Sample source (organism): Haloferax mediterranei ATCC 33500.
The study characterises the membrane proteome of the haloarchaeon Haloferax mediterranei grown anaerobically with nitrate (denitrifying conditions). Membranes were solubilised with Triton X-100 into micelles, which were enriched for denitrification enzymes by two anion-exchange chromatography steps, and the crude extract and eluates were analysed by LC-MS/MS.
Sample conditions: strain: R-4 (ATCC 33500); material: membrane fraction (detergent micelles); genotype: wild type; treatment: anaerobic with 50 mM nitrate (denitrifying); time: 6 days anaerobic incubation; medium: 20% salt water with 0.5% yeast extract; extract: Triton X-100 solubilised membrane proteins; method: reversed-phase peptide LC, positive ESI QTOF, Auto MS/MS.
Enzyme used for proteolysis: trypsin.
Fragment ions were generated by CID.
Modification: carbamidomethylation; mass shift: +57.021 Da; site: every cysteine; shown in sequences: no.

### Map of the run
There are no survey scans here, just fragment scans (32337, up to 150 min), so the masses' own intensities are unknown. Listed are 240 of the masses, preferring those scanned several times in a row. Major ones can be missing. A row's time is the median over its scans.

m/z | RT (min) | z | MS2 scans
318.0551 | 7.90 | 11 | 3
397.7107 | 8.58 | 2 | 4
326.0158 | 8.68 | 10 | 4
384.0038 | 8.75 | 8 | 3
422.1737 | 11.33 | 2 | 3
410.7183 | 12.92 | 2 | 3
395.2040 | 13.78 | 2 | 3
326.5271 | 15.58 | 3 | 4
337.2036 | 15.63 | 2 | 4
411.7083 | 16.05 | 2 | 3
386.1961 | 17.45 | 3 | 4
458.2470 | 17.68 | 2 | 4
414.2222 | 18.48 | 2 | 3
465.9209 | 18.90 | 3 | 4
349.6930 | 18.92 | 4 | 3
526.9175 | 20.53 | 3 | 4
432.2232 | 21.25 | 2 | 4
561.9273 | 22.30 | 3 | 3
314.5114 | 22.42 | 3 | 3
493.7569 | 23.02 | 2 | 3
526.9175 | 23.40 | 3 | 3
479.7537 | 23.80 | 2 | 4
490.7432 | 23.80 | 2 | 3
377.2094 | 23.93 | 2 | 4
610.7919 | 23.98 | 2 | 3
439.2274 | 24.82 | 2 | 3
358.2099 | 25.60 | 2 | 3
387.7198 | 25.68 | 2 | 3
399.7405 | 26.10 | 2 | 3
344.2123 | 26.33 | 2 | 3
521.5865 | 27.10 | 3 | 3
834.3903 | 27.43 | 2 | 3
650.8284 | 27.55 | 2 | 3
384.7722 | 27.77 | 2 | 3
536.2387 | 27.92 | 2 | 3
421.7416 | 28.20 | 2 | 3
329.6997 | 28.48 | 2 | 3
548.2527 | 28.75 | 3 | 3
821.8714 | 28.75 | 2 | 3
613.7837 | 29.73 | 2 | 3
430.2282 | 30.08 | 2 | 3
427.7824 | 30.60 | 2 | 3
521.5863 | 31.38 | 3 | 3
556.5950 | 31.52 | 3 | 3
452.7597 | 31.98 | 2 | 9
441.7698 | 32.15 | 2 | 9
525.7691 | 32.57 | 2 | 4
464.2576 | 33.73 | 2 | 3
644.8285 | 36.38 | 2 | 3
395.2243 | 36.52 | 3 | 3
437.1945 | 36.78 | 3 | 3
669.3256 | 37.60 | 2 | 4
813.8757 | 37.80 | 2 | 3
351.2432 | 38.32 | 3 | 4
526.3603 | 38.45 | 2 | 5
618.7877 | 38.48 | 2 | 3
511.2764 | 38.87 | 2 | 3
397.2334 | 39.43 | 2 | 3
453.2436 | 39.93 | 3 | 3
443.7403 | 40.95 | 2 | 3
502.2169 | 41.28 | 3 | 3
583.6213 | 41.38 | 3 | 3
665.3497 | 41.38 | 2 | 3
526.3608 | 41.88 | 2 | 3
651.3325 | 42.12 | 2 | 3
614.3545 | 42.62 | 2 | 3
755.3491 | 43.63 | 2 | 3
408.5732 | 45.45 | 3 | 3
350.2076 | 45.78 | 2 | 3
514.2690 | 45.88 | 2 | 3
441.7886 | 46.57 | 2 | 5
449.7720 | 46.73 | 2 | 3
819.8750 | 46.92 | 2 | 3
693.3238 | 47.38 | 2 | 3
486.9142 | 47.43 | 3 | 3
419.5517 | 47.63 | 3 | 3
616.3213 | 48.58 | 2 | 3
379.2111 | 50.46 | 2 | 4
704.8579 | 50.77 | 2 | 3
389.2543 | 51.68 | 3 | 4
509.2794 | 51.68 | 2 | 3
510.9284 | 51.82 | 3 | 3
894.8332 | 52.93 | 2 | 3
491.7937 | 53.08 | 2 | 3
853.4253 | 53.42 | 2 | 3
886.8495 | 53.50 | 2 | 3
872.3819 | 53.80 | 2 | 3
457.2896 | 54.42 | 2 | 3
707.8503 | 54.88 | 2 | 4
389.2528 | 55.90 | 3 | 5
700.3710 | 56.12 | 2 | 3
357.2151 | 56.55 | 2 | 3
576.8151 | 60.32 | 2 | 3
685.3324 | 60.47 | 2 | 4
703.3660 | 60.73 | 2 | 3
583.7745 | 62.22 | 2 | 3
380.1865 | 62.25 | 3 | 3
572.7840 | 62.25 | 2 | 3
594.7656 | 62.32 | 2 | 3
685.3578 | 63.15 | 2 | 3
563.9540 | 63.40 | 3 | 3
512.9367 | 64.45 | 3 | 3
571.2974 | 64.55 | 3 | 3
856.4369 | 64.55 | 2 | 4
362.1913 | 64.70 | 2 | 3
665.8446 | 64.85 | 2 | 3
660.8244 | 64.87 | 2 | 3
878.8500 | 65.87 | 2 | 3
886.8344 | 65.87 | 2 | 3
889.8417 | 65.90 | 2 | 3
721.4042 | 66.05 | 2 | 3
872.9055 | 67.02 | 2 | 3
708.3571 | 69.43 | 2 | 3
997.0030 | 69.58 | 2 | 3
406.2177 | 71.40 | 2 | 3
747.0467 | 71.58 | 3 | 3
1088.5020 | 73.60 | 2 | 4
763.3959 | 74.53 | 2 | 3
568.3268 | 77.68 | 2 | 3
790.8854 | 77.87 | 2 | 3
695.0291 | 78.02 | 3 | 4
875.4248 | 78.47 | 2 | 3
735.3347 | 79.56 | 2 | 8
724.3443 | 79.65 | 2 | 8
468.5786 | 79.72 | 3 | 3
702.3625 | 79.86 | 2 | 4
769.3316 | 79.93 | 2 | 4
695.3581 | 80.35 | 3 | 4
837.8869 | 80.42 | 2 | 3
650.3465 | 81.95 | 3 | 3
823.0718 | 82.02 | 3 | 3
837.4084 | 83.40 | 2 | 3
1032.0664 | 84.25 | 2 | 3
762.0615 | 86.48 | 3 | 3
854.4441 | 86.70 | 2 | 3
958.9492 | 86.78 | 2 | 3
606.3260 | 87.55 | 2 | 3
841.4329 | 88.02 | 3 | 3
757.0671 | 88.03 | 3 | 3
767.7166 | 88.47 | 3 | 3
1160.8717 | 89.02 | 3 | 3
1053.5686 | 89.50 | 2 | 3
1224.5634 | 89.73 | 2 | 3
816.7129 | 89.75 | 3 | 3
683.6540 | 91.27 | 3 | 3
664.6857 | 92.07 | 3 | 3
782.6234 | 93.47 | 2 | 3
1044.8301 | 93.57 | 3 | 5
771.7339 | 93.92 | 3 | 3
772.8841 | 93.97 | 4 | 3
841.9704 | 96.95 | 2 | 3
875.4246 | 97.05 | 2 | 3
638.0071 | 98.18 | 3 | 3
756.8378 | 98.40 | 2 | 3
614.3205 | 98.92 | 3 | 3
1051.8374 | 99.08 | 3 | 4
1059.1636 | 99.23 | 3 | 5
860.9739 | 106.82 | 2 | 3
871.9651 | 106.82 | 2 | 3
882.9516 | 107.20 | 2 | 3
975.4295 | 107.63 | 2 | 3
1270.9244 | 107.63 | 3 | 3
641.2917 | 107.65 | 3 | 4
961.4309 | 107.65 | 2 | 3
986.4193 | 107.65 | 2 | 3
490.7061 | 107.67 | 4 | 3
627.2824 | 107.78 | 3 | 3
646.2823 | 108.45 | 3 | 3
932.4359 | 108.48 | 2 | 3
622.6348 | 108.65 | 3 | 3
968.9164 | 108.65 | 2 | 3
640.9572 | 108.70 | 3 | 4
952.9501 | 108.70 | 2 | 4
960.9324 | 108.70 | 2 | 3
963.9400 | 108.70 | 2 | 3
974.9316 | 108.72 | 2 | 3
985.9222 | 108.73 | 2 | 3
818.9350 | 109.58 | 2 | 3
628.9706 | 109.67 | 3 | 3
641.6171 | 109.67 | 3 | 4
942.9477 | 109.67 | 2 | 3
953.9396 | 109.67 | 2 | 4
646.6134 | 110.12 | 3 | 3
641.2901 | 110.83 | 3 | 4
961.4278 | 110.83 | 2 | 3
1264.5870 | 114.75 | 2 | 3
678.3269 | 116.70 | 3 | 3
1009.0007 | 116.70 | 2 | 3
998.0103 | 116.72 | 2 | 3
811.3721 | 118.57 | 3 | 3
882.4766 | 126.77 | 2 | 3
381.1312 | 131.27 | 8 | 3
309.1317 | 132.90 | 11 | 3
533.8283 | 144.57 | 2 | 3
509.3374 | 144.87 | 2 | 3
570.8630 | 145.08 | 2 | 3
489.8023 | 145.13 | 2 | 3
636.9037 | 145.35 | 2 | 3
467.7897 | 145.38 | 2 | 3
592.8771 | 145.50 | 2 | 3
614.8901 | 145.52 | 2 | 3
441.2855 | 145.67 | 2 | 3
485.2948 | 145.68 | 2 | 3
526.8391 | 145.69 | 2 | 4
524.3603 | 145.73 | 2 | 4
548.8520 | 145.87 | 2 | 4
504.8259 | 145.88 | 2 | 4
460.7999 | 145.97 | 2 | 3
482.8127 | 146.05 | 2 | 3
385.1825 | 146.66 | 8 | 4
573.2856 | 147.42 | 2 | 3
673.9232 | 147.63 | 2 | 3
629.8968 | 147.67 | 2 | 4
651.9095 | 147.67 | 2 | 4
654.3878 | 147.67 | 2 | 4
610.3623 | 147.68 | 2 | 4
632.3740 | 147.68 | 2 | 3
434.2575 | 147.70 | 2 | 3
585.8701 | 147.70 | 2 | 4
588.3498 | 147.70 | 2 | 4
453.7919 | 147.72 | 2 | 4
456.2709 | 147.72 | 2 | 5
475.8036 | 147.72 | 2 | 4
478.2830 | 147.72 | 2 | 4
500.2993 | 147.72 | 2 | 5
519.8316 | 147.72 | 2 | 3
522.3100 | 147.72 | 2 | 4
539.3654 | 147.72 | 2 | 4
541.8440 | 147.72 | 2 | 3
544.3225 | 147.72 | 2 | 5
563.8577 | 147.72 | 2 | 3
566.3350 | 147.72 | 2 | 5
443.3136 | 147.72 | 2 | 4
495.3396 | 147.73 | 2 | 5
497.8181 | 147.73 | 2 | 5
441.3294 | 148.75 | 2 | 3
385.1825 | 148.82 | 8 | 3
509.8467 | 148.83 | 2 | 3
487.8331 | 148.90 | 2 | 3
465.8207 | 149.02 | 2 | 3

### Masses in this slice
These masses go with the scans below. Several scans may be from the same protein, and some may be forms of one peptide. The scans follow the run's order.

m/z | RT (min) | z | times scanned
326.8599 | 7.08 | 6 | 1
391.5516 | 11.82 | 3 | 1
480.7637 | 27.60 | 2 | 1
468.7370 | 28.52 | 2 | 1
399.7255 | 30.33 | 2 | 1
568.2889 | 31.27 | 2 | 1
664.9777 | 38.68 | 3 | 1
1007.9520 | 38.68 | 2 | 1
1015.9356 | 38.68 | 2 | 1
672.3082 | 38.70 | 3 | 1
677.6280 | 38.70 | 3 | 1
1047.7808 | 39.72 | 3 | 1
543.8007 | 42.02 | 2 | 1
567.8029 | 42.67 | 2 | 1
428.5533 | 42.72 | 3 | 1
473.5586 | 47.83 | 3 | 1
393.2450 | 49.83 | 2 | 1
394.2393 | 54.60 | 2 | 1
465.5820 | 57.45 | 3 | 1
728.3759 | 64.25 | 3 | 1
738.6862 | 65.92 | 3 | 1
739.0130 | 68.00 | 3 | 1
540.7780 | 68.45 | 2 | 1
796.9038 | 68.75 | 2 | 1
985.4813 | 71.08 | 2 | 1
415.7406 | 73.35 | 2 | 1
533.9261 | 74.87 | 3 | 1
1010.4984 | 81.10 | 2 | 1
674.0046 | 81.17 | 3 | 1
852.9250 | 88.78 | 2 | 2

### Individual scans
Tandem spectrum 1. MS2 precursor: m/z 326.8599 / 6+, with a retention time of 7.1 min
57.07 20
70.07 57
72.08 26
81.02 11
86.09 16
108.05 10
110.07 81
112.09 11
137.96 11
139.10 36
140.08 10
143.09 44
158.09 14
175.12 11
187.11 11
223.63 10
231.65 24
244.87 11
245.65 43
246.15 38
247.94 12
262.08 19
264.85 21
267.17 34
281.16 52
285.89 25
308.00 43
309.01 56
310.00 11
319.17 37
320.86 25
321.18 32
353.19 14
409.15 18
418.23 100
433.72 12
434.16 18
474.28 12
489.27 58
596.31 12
Sequences that fit: no reliable match

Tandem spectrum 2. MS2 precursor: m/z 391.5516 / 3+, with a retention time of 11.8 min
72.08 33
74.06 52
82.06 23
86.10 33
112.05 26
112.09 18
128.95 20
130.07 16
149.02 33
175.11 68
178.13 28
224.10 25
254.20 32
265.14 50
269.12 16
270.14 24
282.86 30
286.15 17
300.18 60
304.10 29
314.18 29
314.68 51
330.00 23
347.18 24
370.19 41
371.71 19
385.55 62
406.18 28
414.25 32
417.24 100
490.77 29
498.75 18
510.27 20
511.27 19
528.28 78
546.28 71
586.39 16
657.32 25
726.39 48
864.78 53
Sequences that fit: {"RKENVEIER": "very strong"}
Matched peaks:
175.11 y1
417.24 y3
546.28 y4
414.25 b3
528.28 b4
314.18 b5^2+
286.15 y2-18
265.14 y4-17^2+
510.27 b4-18
511.27 b4-17
370.19 b6-17^2+
490.77 b8-18^2+
385.55 precursor-18^3+
72.08 imm. V
86.10 imm. L/I
112.09 imm. R-17

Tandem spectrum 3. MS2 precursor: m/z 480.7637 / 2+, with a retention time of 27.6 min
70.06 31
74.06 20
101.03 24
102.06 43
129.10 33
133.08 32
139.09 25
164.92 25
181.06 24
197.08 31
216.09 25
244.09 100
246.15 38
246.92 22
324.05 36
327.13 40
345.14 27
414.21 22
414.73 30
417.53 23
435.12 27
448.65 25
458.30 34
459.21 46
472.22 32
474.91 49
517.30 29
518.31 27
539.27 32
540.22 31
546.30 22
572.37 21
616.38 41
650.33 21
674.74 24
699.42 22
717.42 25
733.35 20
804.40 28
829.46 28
Sequences that fit: {"NETVSALAR": "very weak"}
Matched peaks:
246.15 y2
517.30 y5
616.38 y6
717.42 y7
244.09 b2
345.14 b3
699.42 y7-18
414.73 y8-18^2+
327.13 b3-18
216.09 a2
102.06 imm. E

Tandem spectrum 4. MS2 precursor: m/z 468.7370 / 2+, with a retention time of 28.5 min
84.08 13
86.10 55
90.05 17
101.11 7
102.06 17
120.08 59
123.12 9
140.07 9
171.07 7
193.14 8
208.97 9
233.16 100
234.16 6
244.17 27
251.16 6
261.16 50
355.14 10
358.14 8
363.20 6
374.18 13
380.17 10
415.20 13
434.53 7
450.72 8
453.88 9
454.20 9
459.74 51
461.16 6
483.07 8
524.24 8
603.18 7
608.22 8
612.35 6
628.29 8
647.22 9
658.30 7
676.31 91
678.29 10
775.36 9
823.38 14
Sequences that fit: {"LFSESEPK": "strong"}
Matched peaks:
244.17 y2
676.31 y6
823.38 y7
261.16 b2
658.30 y6-18
233.16 a2
459.74 precursor-18^2+
84.08 imm. K-17
86.10 imm. L/I
101.11 imm. K
102.06 imm. E
120.08 imm. F

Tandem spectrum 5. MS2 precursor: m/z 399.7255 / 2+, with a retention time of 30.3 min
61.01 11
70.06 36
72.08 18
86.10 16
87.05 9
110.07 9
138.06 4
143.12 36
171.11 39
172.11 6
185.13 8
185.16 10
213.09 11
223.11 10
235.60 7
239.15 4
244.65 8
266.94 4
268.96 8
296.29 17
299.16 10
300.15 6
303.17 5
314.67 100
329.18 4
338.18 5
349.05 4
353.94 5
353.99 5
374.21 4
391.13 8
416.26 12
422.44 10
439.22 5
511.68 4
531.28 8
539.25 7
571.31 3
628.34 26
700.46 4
Sequences that fit: {"AVPDLAGR": "very strong"}
Matched peaks:
303.17 y3
416.26 y4
531.28 y5
628.34 y6
314.67 y6^2+
171.11 b2
143.12 a2
213.09 internal-PD
300.15 internal-DLA
70.06 imm. P
72.08 imm. V
86.10 imm. L/I

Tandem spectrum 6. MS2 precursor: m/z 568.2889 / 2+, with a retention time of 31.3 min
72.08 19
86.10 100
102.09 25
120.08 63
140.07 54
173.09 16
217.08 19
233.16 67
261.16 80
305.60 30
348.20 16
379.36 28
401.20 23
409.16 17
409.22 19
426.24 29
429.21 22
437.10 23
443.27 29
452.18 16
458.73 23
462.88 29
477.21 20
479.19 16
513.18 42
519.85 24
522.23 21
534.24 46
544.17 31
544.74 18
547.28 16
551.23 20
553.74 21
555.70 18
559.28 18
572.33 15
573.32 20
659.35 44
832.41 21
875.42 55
Against scan 4, the neutral mass is about 199.10 Da heavier. Recurring here: scan 4's b2. Moved by the same mass: scan 4's y2 to 443.27 (y3 here), y6 to 875.42 (y7 here).
Sequences that fit: {"LFSESEPK(+43.01)R": "strong"}
Matched peaks:
443.27 y3
659.35 y5
875.42 y7
261.16 b2
348.20 b3
426.24 y3-17
429.21 y7-18^2+
233.16 a2
559.28 precursor-18^2+
217.08 internal-SE
86.10 imm. L/I
120.08 imm. F

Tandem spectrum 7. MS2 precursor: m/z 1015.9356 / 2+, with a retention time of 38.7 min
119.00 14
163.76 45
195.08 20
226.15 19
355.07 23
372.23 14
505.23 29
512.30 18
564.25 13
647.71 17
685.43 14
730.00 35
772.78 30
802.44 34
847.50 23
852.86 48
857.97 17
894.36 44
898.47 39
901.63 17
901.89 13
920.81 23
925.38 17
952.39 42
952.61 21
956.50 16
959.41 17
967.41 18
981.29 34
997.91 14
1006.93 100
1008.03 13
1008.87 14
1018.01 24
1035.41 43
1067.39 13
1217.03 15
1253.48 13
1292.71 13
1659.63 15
Sequences that fit: not identified

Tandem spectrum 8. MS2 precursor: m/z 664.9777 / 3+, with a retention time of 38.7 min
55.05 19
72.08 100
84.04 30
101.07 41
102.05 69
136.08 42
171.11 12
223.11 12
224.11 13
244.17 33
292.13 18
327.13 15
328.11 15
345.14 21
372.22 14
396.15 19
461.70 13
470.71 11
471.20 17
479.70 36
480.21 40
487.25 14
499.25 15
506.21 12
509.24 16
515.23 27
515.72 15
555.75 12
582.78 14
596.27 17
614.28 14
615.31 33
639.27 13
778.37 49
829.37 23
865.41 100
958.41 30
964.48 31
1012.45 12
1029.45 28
Sequences that fit: {"NPDSLSSQEAVSYQDQPK": "strong"}
Matched peaks:
244.17 y2
372.22 y3
487.25 y4
615.31 y5
778.37 y6
865.41 y7
964.48 y8
582.78 y10^2+
327.13 b3
614.28 b6
829.37 b8
958.41 b9
1029.45 b10
396.15 b4-18
509.24 b5-18
596.27 b6-18
292.13 internal-YQ
72.08 imm. V
84.04 imm. E-18
102.05 imm. E
136.08 imm. Y

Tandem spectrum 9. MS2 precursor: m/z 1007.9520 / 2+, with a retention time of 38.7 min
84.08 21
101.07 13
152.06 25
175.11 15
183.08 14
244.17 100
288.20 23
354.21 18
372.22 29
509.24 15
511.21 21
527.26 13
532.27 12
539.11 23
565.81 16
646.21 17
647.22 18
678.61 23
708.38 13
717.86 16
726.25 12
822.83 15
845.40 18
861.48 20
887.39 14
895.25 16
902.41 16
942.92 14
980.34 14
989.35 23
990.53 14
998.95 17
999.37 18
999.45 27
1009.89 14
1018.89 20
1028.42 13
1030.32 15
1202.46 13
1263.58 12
Sequences that fit: {"NPDSLSSQEAVSYQDQPK and a sodium ion in place of a proton (+21.982 Da), position not fixed by the fragments": "weak"}
Matched peaks:
244.17 y2
372.22 y3
509.24 y4
887.39 y7
902.41 y16^2+
527.26 b5
354.21 y3-18
998.95 precursor-18^2+
999.45 precursor-17^2+

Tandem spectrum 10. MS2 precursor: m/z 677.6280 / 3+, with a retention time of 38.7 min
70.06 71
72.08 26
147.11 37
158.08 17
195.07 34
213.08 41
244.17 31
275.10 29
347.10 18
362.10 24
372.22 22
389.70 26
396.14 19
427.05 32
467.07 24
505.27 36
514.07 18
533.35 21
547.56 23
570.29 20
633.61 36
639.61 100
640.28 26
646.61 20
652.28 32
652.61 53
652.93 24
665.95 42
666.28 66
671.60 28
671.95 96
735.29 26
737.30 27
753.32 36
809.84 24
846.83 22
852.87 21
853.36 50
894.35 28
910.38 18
Sequences that fit: {"NPDSLSSQEAVSYQDQPK with a potassium ion in place of a proton (+37.956 Da) (unlocalised)": "very weak"}
Matched peaks:
147.11 y1
244.17 y2
372.22 y3
389.70 y6^2+
852.87 y15^2+
910.38 y16^2+
639.61 y17^3+
195.07 b2-17
671.95 precursor-17^3+
70.06 imm. P
72.08 imm. V

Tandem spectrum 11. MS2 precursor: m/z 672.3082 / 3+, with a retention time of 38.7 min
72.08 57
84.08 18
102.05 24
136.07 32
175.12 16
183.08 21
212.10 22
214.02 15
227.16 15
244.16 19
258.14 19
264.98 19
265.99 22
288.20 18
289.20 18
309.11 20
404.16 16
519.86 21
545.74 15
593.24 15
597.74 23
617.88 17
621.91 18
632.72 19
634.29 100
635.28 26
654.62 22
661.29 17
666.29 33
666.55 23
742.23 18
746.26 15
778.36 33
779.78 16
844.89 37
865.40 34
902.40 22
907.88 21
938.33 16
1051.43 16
Sequences that fit: {"NPDSLSSQEAVSYQDQPK with a sodium ion in place of a proton (+21.982 Da); the site is not settled": "weak"}
Matched peaks:
244.16 y2
778.36 y6
865.40 y7
844.89 y15^2+
902.40 y16^2+
634.29 y17^3+
212.10 b2
1051.43 b10
309.11 b3-18
666.29 precursor-18^3+
72.08 imm. V
84.08 imm. K-17
136.07 imm. Y

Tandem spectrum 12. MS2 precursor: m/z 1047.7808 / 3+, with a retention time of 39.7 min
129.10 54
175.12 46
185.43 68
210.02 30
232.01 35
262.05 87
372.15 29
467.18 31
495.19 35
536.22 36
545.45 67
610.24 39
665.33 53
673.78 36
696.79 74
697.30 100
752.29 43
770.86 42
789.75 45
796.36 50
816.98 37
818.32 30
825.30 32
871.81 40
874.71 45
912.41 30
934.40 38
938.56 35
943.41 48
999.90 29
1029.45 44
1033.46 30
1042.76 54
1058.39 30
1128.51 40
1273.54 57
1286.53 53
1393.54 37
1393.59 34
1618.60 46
Sequences that fit: {"NPDSLSSQEAVSYQDQPK(+43.01)DGQQCSNCR": "weak"}
Matched peaks:
175.12 y1
536.22 y4
696.79 y11^2+
818.32 y13^2+
1029.45 b10
1128.51 b11
752.29 y12-17^2+
1618.60 y13-17

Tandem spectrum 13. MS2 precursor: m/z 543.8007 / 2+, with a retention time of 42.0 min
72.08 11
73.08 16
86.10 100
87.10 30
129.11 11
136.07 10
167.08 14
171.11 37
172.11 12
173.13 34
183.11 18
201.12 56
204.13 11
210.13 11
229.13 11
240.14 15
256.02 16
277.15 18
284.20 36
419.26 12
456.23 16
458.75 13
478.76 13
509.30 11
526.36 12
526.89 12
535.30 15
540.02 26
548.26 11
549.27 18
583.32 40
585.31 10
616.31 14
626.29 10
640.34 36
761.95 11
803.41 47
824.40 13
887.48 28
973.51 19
Sequences that fit: {"IGIYGPPNAGK": "very strong"}
Matched peaks:
204.13 y2
583.32 y6
640.34 y7
803.41 y8
458.75 y9^2+
973.51 y10
171.11 b2
284.20 b3
277.15 internal-IY
86.10 imm. L/I
136.07 imm. Y

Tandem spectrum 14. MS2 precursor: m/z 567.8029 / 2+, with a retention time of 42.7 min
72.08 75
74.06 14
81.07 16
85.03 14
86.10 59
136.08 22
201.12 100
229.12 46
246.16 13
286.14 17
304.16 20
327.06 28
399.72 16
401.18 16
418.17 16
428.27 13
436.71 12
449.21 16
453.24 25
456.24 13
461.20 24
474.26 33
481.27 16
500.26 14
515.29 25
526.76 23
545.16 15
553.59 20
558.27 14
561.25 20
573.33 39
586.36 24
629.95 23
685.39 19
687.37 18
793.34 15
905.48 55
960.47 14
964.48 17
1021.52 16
Sequences that fit: {"LGGGYNVGIER": "strong"}
Matched peaks:
304.16 y2
474.26 y4
573.33 y5
687.37 y6
964.48 y9
1021.52 y10
960.47 b10
72.08 imm. V
86.10 imm. L/I
136.08 imm. Y
Likely co-fragmented peptide: VEGYGLSGPVR, charge 2, m/z 567.30; its peaks: b2 229.12, b3 286.14, y5 515.29, y7 685.39, y9 905.48

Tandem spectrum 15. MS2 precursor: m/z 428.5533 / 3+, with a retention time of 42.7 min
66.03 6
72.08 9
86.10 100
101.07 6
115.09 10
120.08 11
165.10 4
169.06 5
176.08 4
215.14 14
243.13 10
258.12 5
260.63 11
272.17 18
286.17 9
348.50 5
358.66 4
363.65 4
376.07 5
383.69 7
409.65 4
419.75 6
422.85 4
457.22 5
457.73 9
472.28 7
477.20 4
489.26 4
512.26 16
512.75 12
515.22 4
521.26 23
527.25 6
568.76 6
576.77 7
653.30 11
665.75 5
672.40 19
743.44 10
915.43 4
Sequences that fit: {"LEQFLDEHPR": "very strong"}
Matched peaks:
272.17 y2
653.30 y5
383.69 y6^2+
457.22 y7^2+
521.26 y8^2+
243.13 b2
260.63 y4-18^2+
512.26 y8-18^2+
512.75 y8-17^2+
576.77 y9-18^2+
215.14 a2
86.10 imm. L/I
101.07 imm. Q
120.08 imm. F

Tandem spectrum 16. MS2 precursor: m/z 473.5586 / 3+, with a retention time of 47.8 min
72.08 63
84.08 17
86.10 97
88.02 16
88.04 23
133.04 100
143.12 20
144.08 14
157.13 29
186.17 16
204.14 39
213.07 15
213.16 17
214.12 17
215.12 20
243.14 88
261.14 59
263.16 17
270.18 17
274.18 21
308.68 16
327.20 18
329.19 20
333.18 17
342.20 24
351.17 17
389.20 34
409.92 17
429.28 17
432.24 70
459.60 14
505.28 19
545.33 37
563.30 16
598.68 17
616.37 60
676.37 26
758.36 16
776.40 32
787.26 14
Sequences that fit: {"NDDGLGACAIVEGK": "strong"}
Matched peaks:
204.14 y2
333.18 y3
432.24 y4
545.33 y5
616.37 y6
776.40 y7
342.20 internal-IVE
72.08 imm. V
86.10 imm. L/I
88.04 imm. D
133.04 imm. C(cam)

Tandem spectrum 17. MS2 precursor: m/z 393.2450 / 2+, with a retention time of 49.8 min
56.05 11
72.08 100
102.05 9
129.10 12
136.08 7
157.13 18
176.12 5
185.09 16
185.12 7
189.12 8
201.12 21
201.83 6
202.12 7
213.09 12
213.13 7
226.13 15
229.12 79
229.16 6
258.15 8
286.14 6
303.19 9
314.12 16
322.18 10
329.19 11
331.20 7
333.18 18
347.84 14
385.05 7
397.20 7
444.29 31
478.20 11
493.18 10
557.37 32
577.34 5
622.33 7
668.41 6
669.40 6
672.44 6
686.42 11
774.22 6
Sequences that fit: {"VELLGVR": "strong"}
Matched peaks:
331.20 y3
444.29 y4
557.37 y5
686.42 y6
229.12 b2
668.41 y6-18
669.40 y6-17
201.12 a2
72.08 imm. V
102.05 imm. E

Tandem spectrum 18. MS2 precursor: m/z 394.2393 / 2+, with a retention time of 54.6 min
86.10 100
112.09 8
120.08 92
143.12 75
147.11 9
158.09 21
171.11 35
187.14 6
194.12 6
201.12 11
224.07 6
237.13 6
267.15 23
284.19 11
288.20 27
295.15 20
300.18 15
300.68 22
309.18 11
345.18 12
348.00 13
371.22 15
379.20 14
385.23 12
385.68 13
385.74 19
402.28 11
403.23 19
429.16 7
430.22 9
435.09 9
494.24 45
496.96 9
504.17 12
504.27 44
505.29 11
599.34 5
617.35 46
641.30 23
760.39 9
Sequences that fit: {"GLLTDLR": "strong"}
Matched peaks:
288.20 y2
403.23 y3
504.27 y4
617.35 y5
309.18 y5^2+
171.11 b2
284.19 b3
158.09 y1-17
599.34 y5-18
300.18 y5-18^2+
143.12 a2
385.23 precursor-18^2+
86.10 imm. L/I
112.09 imm. R-17

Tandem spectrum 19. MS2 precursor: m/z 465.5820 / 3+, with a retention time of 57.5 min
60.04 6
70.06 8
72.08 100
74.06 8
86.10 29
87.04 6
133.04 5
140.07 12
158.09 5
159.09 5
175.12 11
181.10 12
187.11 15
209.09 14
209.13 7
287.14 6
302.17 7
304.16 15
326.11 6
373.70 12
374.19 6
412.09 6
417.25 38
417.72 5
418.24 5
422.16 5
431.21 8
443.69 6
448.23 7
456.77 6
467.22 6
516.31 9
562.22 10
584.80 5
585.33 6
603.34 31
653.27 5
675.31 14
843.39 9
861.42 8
Sequences that fit: {"EPTDHLVSVLER": "strong"}
Matched peaks:
175.12 y1
304.16 y2
417.25 y3
209.13 y3^2+
516.31 y4
603.34 y5
302.17 y5^2+
158.09 y1-17
287.14 y2-17
585.33 y5-18
209.09 b2-18
562.22 b5-18
675.31 b6-18
861.42 b8-18
431.21 b8-18^2+
187.11 internal-VS
467.22 internal-TDHL
60.04 imm. S
70.06 imm. P
72.08 imm. V
86.10 imm. L/I

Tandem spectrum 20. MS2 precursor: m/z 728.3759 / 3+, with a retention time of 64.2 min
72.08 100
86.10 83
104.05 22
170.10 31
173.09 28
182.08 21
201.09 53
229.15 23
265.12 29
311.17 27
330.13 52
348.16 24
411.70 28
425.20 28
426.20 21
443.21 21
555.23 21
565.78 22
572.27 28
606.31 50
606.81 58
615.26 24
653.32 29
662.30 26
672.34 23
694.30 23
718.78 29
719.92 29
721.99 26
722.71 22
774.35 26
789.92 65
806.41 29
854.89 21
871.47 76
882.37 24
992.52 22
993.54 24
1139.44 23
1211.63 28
Sequences that fit: {"AGVTNEGVLMPSSTEDHLVVK": "weak"}
Matched peaks:
1211.63 y11
606.31 y11^2+
806.41 y15^2+
572.27 b6
311.17 b4-18
426.20 b5-17
854.89 b17-17^2+
722.71 precursor-17^3+
72.08 imm. V
86.10 imm. L/I
104.05 imm. M

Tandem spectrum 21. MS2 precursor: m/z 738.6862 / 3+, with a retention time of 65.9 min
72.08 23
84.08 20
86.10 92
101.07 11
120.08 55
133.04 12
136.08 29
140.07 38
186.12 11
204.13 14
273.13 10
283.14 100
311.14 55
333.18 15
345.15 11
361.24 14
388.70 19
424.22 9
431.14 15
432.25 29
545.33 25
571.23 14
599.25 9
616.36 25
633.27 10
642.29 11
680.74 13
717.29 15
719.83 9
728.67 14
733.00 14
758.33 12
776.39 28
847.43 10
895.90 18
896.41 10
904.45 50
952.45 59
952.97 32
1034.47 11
Relative to scan 16, this peptide measures about 795.38 Da heavier. Shared peaks include scan 16's y2, y3, y4, y5, y6 and y7.
Sequences that fit: {"FYIEDKNDDGLGACAIVEGK": "very strong"}
Matched peaks:
204.13 y2
333.18 y3
432.25 y4
545.33 y5
616.36 y6
776.39 y7
388.70 y7^2+
847.43 y8
904.45 y9
895.90 y17^2+
952.45 y18^2+
311.14 b2
424.22 b3
599.25 b10^2+
719.83 b13^2+
1034.47 b19^2+
186.12 y2-18
283.14 a2
733.00 precursor-17^3+
72.08 imm. V
84.08 imm. K-17
86.10 imm. L/I
120.08 imm. F
136.08 imm. Y

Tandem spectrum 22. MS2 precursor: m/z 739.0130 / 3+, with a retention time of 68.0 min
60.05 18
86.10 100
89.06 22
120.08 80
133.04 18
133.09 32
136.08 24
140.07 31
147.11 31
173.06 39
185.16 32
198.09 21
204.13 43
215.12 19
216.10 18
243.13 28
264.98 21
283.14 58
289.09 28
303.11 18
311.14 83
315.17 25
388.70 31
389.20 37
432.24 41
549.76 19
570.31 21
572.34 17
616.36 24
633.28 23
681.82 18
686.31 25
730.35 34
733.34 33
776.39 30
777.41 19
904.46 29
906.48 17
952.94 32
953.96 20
Against scan 21, the neutral mass is about 0.98 Da heavier. Recurring here: that scan's b2, y2, y4, y6, y7, y7^2+ and y9. Shifted by that mass, divided by the ion's charge: scan 21's y18^2+ to 952.94.
Sequences that fit: {"FYIEDKN(+0.98)DDGLGACAIVEGK": "moderate"}
Matched peaks:
147.11 y1
204.13 y2
432.24 y4
616.36 y6
776.39 y7
388.70 y7^2+
904.46 y9
952.94 y18^2+
311.14 b2
315.17 y3-18
283.14 a2
733.34 precursor-17^3+
173.06 internal-DG
289.09 internal-GAC
303.11 internal-ACA
86.10 imm. L/I
120.08 imm. F
133.04 imm. C(cam)
136.08 imm. Y

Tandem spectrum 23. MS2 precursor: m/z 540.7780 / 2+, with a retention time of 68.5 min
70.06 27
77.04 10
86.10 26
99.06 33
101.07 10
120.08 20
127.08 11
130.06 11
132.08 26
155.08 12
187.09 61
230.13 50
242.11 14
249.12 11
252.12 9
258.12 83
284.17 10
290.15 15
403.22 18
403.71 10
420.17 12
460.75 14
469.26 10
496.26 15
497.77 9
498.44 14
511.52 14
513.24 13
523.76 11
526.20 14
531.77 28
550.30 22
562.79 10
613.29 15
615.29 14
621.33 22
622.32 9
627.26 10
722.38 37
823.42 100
Sequences that fit: {"AWTTAFLDR": "very strong"}
Matched peaks:
550.30 y4
621.33 y5
722.38 y6
823.42 y7
258.12 b2
403.22 y7-18^2+
403.71 y7-17^2+
496.26 y8-18^2+
513.24 b5-18
230.13 a2
531.77 precursor-18^2+
86.10 imm. L/I
120.08 imm. F

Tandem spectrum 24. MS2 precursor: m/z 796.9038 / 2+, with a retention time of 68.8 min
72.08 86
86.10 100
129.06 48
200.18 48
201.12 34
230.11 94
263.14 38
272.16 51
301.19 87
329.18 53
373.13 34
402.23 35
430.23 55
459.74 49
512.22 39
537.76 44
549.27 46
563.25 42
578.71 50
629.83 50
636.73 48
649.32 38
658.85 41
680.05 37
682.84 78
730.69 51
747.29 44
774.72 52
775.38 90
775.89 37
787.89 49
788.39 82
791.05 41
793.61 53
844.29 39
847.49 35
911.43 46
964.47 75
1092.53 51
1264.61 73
Sequences that fit: {"TGAVTAQFDAEDVLR": "strong"}
Matched peaks:
964.47 y8
1092.53 y9
1264.61 y11
230.11 b3
329.18 b4
430.23 b5
537.76 y9-18^2+
301.19 a4
787.89 precursor-18^2+
788.39 precursor-17^2+
272.16 internal-AVT
72.08 imm. V
86.10 imm. L/I

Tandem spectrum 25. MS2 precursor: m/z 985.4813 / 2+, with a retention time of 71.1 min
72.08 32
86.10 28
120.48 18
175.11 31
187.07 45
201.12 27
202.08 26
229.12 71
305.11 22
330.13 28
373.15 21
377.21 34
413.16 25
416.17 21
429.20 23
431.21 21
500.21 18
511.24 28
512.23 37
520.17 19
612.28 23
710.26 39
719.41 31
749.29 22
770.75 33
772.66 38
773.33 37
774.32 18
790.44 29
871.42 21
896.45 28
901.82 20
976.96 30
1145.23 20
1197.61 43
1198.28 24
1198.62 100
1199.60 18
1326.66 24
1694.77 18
Sequences that fit: {"VEAETNEPFYASLAATTR": "strong"}
Matched peaks:
377.21 y3
719.41 y7
790.44 y8
1197.61 y11
1326.66 y12
871.42 y16^2+
229.12 b2
429.20 b4
773.33 b7
1694.77 b16
512.23 b5-18
201.12 a2
976.96 precursor-17^2+
72.08 imm. V
86.10 imm. L/I

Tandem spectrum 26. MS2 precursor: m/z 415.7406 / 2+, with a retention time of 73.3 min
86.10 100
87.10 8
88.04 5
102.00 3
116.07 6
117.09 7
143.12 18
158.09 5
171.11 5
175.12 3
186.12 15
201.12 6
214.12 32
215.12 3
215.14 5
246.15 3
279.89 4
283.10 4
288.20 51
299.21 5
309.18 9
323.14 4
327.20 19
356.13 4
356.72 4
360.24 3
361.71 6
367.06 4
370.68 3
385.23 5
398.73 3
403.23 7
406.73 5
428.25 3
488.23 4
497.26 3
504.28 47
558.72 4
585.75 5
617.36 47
Relative to scan 18, the neutral mass is about 43.00 Da heavier. Shared peaks include scan 18's y2, y3, y4, y5 and y5^2+. Shifted by that mass: scan 18's b2 to 214.12, b3 to 327.20.
Sequences that fit: {"(+43.01)-GLLTDLR": "strong"}
Matched peaks:
175.12 y1
288.20 y2
403.23 y3
504.28 y4
617.36 y5
309.18 y5^2+
214.12 b2
327.20 b3
428.25 b4
158.09 y1-17
356.72 y6-18^2+
186.12 a2
299.21 a3
406.73 precursor-18^2+
215.14 internal-LT
86.10 imm. L/I
88.04 imm. D

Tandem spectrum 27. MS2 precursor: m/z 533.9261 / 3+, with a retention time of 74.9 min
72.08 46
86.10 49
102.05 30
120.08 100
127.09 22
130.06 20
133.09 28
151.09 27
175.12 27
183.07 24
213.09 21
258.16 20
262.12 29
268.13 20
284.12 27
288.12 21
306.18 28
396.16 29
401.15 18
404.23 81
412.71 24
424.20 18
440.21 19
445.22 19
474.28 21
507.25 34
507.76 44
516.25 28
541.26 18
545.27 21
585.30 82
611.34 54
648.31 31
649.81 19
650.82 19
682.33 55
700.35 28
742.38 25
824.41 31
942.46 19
Sequences that fit: {"EATEGVAEAMHWLR": "very strong"}
Matched peaks:
175.12 y1
474.28 y3
611.34 y4
306.18 y4^2+
742.38 y5
942.46 y7
507.25 y8^2+
585.30 y10^2+
649.81 y11^2+
700.35 y12^2+
284.12 b3-18
102.05 a1
288.12 internal-TEG
72.08 imm. V
86.10 imm. L/I

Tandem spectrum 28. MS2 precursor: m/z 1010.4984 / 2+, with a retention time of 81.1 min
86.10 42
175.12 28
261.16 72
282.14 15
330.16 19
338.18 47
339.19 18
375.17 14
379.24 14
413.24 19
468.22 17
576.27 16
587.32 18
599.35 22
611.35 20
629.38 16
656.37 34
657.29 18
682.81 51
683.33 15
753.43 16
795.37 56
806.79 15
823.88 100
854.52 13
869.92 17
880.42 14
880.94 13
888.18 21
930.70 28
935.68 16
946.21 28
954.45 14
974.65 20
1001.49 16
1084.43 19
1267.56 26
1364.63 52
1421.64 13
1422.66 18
Sequences that fit: {"LFIGPAGPPCPPYESVYR": "strong"}
Matched peaks:
175.12 y1
338.18 y2
1267.56 y10
1364.63 y11
682.81 y11^2+
1421.64 y12
795.37 y14^2+
823.88 y15^2+
880.42 y16^2+
261.16 b2
599.35 b6
656.37 b7
753.43 b8
1001.49 precursor-18^2+
86.10 imm. L/I

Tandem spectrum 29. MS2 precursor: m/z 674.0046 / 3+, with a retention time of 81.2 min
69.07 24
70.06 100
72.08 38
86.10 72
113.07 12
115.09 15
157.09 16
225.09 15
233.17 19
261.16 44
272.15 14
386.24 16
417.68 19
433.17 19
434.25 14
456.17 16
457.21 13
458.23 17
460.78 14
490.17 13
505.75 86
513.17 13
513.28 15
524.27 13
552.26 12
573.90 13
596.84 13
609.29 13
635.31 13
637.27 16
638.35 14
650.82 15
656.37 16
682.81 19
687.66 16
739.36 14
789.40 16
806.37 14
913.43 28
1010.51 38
Same neutral mass as scan 28, in a different charge state and at about the same time. The peaks in common include that scan's b2, b7 and y11^2+.
Sequences that fit: {"LFIGPAGPPCPPYESVYR": "weak"}
Matched peaks:
524.27 y4
913.43 y7
457.21 y7^2+
505.75 y8^2+
682.81 y11^2+
261.16 b2
656.37 b7
1010.51 b10
635.31 y5-18
233.17 a2
70.06 imm. P
72.08 imm. V
86.10 imm. L/I

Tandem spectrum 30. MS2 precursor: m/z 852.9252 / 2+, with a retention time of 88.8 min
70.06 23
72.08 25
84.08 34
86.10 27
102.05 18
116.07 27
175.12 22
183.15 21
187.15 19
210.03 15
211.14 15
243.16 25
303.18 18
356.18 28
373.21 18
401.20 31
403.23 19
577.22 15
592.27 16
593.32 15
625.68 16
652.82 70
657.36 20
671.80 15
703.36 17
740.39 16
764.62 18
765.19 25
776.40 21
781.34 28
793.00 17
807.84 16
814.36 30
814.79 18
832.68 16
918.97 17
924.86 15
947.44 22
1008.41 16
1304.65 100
Sequences that fit: {"GELTPLFGSLDEVDGR": "strong"}
Matched peaks:
175.12 y1
947.44 y9
1304.65 y12
652.82 y12^2+
401.20 b4
593.32 b6-18
373.21 a4
70.06 imm. P
72.08 imm. V
86.10 imm. L/I
102.05 imm. E

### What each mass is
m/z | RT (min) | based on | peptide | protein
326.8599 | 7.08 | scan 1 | unlabelled | -
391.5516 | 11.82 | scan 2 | RKENVEIER | gbp3
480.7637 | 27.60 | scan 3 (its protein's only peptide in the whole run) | NETVSALAR (only a guess) | DoxX family membrane protein (I3R5J4), if the peptide is right (rests on one peptide)
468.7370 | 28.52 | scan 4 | LFSESEPK | gbp3
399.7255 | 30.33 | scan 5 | AVPDLAGR | gatD
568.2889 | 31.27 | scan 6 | LFSESEPK(+43.01)R | gbp3
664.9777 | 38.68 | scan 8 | NPDSLSSQEAVSYQDQPK | High potential iron-sulfur proteins family profile domain-containing protein (I3RAZ0)
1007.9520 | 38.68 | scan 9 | NPDSLSSQEAVSYQDQPK with a sodium ion in place of a proton (+21.982 Da) (unlocalised) (only a guess) | High potential iron-sulfur proteins family profile domain-containing protein (I3RAZ0), if the peptide is right
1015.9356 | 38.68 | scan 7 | unlabelled | -
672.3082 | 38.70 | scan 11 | NPDSLSSQEAVSYQDQPK, carrying a sodium ion in place of a proton (+21.982 Da) at an undetermined site (only a guess) | High potential iron-sulfur proteins family profile domain-containing protein (I3RAZ0), if the peptide is right
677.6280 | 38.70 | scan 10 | NPDSLSSQEAVSYQDQPK with a potassium ion in place of a proton (+37.956 Da) (unlocalised) (only a guess) | High potential iron-sulfur proteins family profile domain-containing protein (I3RAZ0), if the peptide is right
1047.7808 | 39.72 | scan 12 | NPDSLSSQEAVSYQDQPK(+43.01)DGQQCSNCR (only a guess) | High potential iron-sulfur proteins family profile domain-containing protein (I3RAZ0), if the peptide is right
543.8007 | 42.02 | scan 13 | IGIYGPPNAGK | gbp3
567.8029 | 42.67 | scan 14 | LGGGYNVGIER | gatD
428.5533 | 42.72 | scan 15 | LEQFLDEHPR | torD
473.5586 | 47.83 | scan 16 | NDDGLGACAIVEGK | High potential iron-sulfur proteins family profile domain-containing protein (I3RAZ0)
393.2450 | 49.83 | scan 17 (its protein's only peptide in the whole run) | VELLGVR | YndJ-like protein (M0J078) (rests on one peptide)
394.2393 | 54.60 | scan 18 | GLLTDLR | gbp3
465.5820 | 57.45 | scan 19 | EPTDHLVSVLER | torD
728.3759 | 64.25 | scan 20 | AGVTNEGVLMPSSTEDHLVVK (uncertain) | gatD, if the peptide is right
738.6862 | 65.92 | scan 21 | FYIEDKNDDGLGACAIVEGK | High potential iron-sulfur proteins family profile domain-containing protein (I3RAZ0)
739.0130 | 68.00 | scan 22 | FYIEDKN(+0.98)DDGLGACAIVEGK (uncertain) | High potential iron-sulfur proteins family profile domain-containing protein (I3RAZ0), if the peptide is right
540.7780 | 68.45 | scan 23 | AWTTAFLDR | torD
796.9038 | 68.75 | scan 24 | TGAVTAQFDAEDVLR | gatD
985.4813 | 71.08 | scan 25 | VEAETNEPFYASLAATTR | torD
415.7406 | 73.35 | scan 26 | (+43.01)-GLLTDLR | gbp3
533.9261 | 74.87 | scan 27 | EATEGVAEAMHWLR | gbp3
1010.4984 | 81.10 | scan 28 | LFIGPAGPPCPPYESVYR | torD
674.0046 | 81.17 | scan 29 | LFIGPAGPPCPPYESVYR (uncertain) | torD, if the peptide is right
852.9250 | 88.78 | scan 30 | GELTPLFGSLDEVDGR | torD

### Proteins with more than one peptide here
- Scans 2, 4, 6, 13, 18, 26 and 27: 6 peptides of GTP-binding protein (gbp3, I3R8Y6). These scans cover residues 2-8, 18-37, 68-76 and 116-129 of its 213 residues.
- Scans 5, 14 and 24: 3 peptides of Glutamyl-tRNA(Gln) amidotransferase subunit D (gatD, I3R7J6). These scans cover residues 33-43 and 97-119 of its 415 residues. Scan 20 may belong here too.
- Scans 8, 16 and 21: 3 peptides of High potential iron-sulfur proteins family profile domain-containing protein (HFX_6278, I3RAZ0). These scans cover residues 66-83 and 93-112 of its 127 residues. Scans 9, 10, 11, 12 and 22 may belong here too.
- Scans 15, 19, 23, 25, 28 and 30: 6 peptides of Cytoplasmic chaperone TorD family protein (torD, I3R6P1). These scans cover residues 47-74, 83-100 and 159-195 of its 200 residues. Scan 29 may belong here too.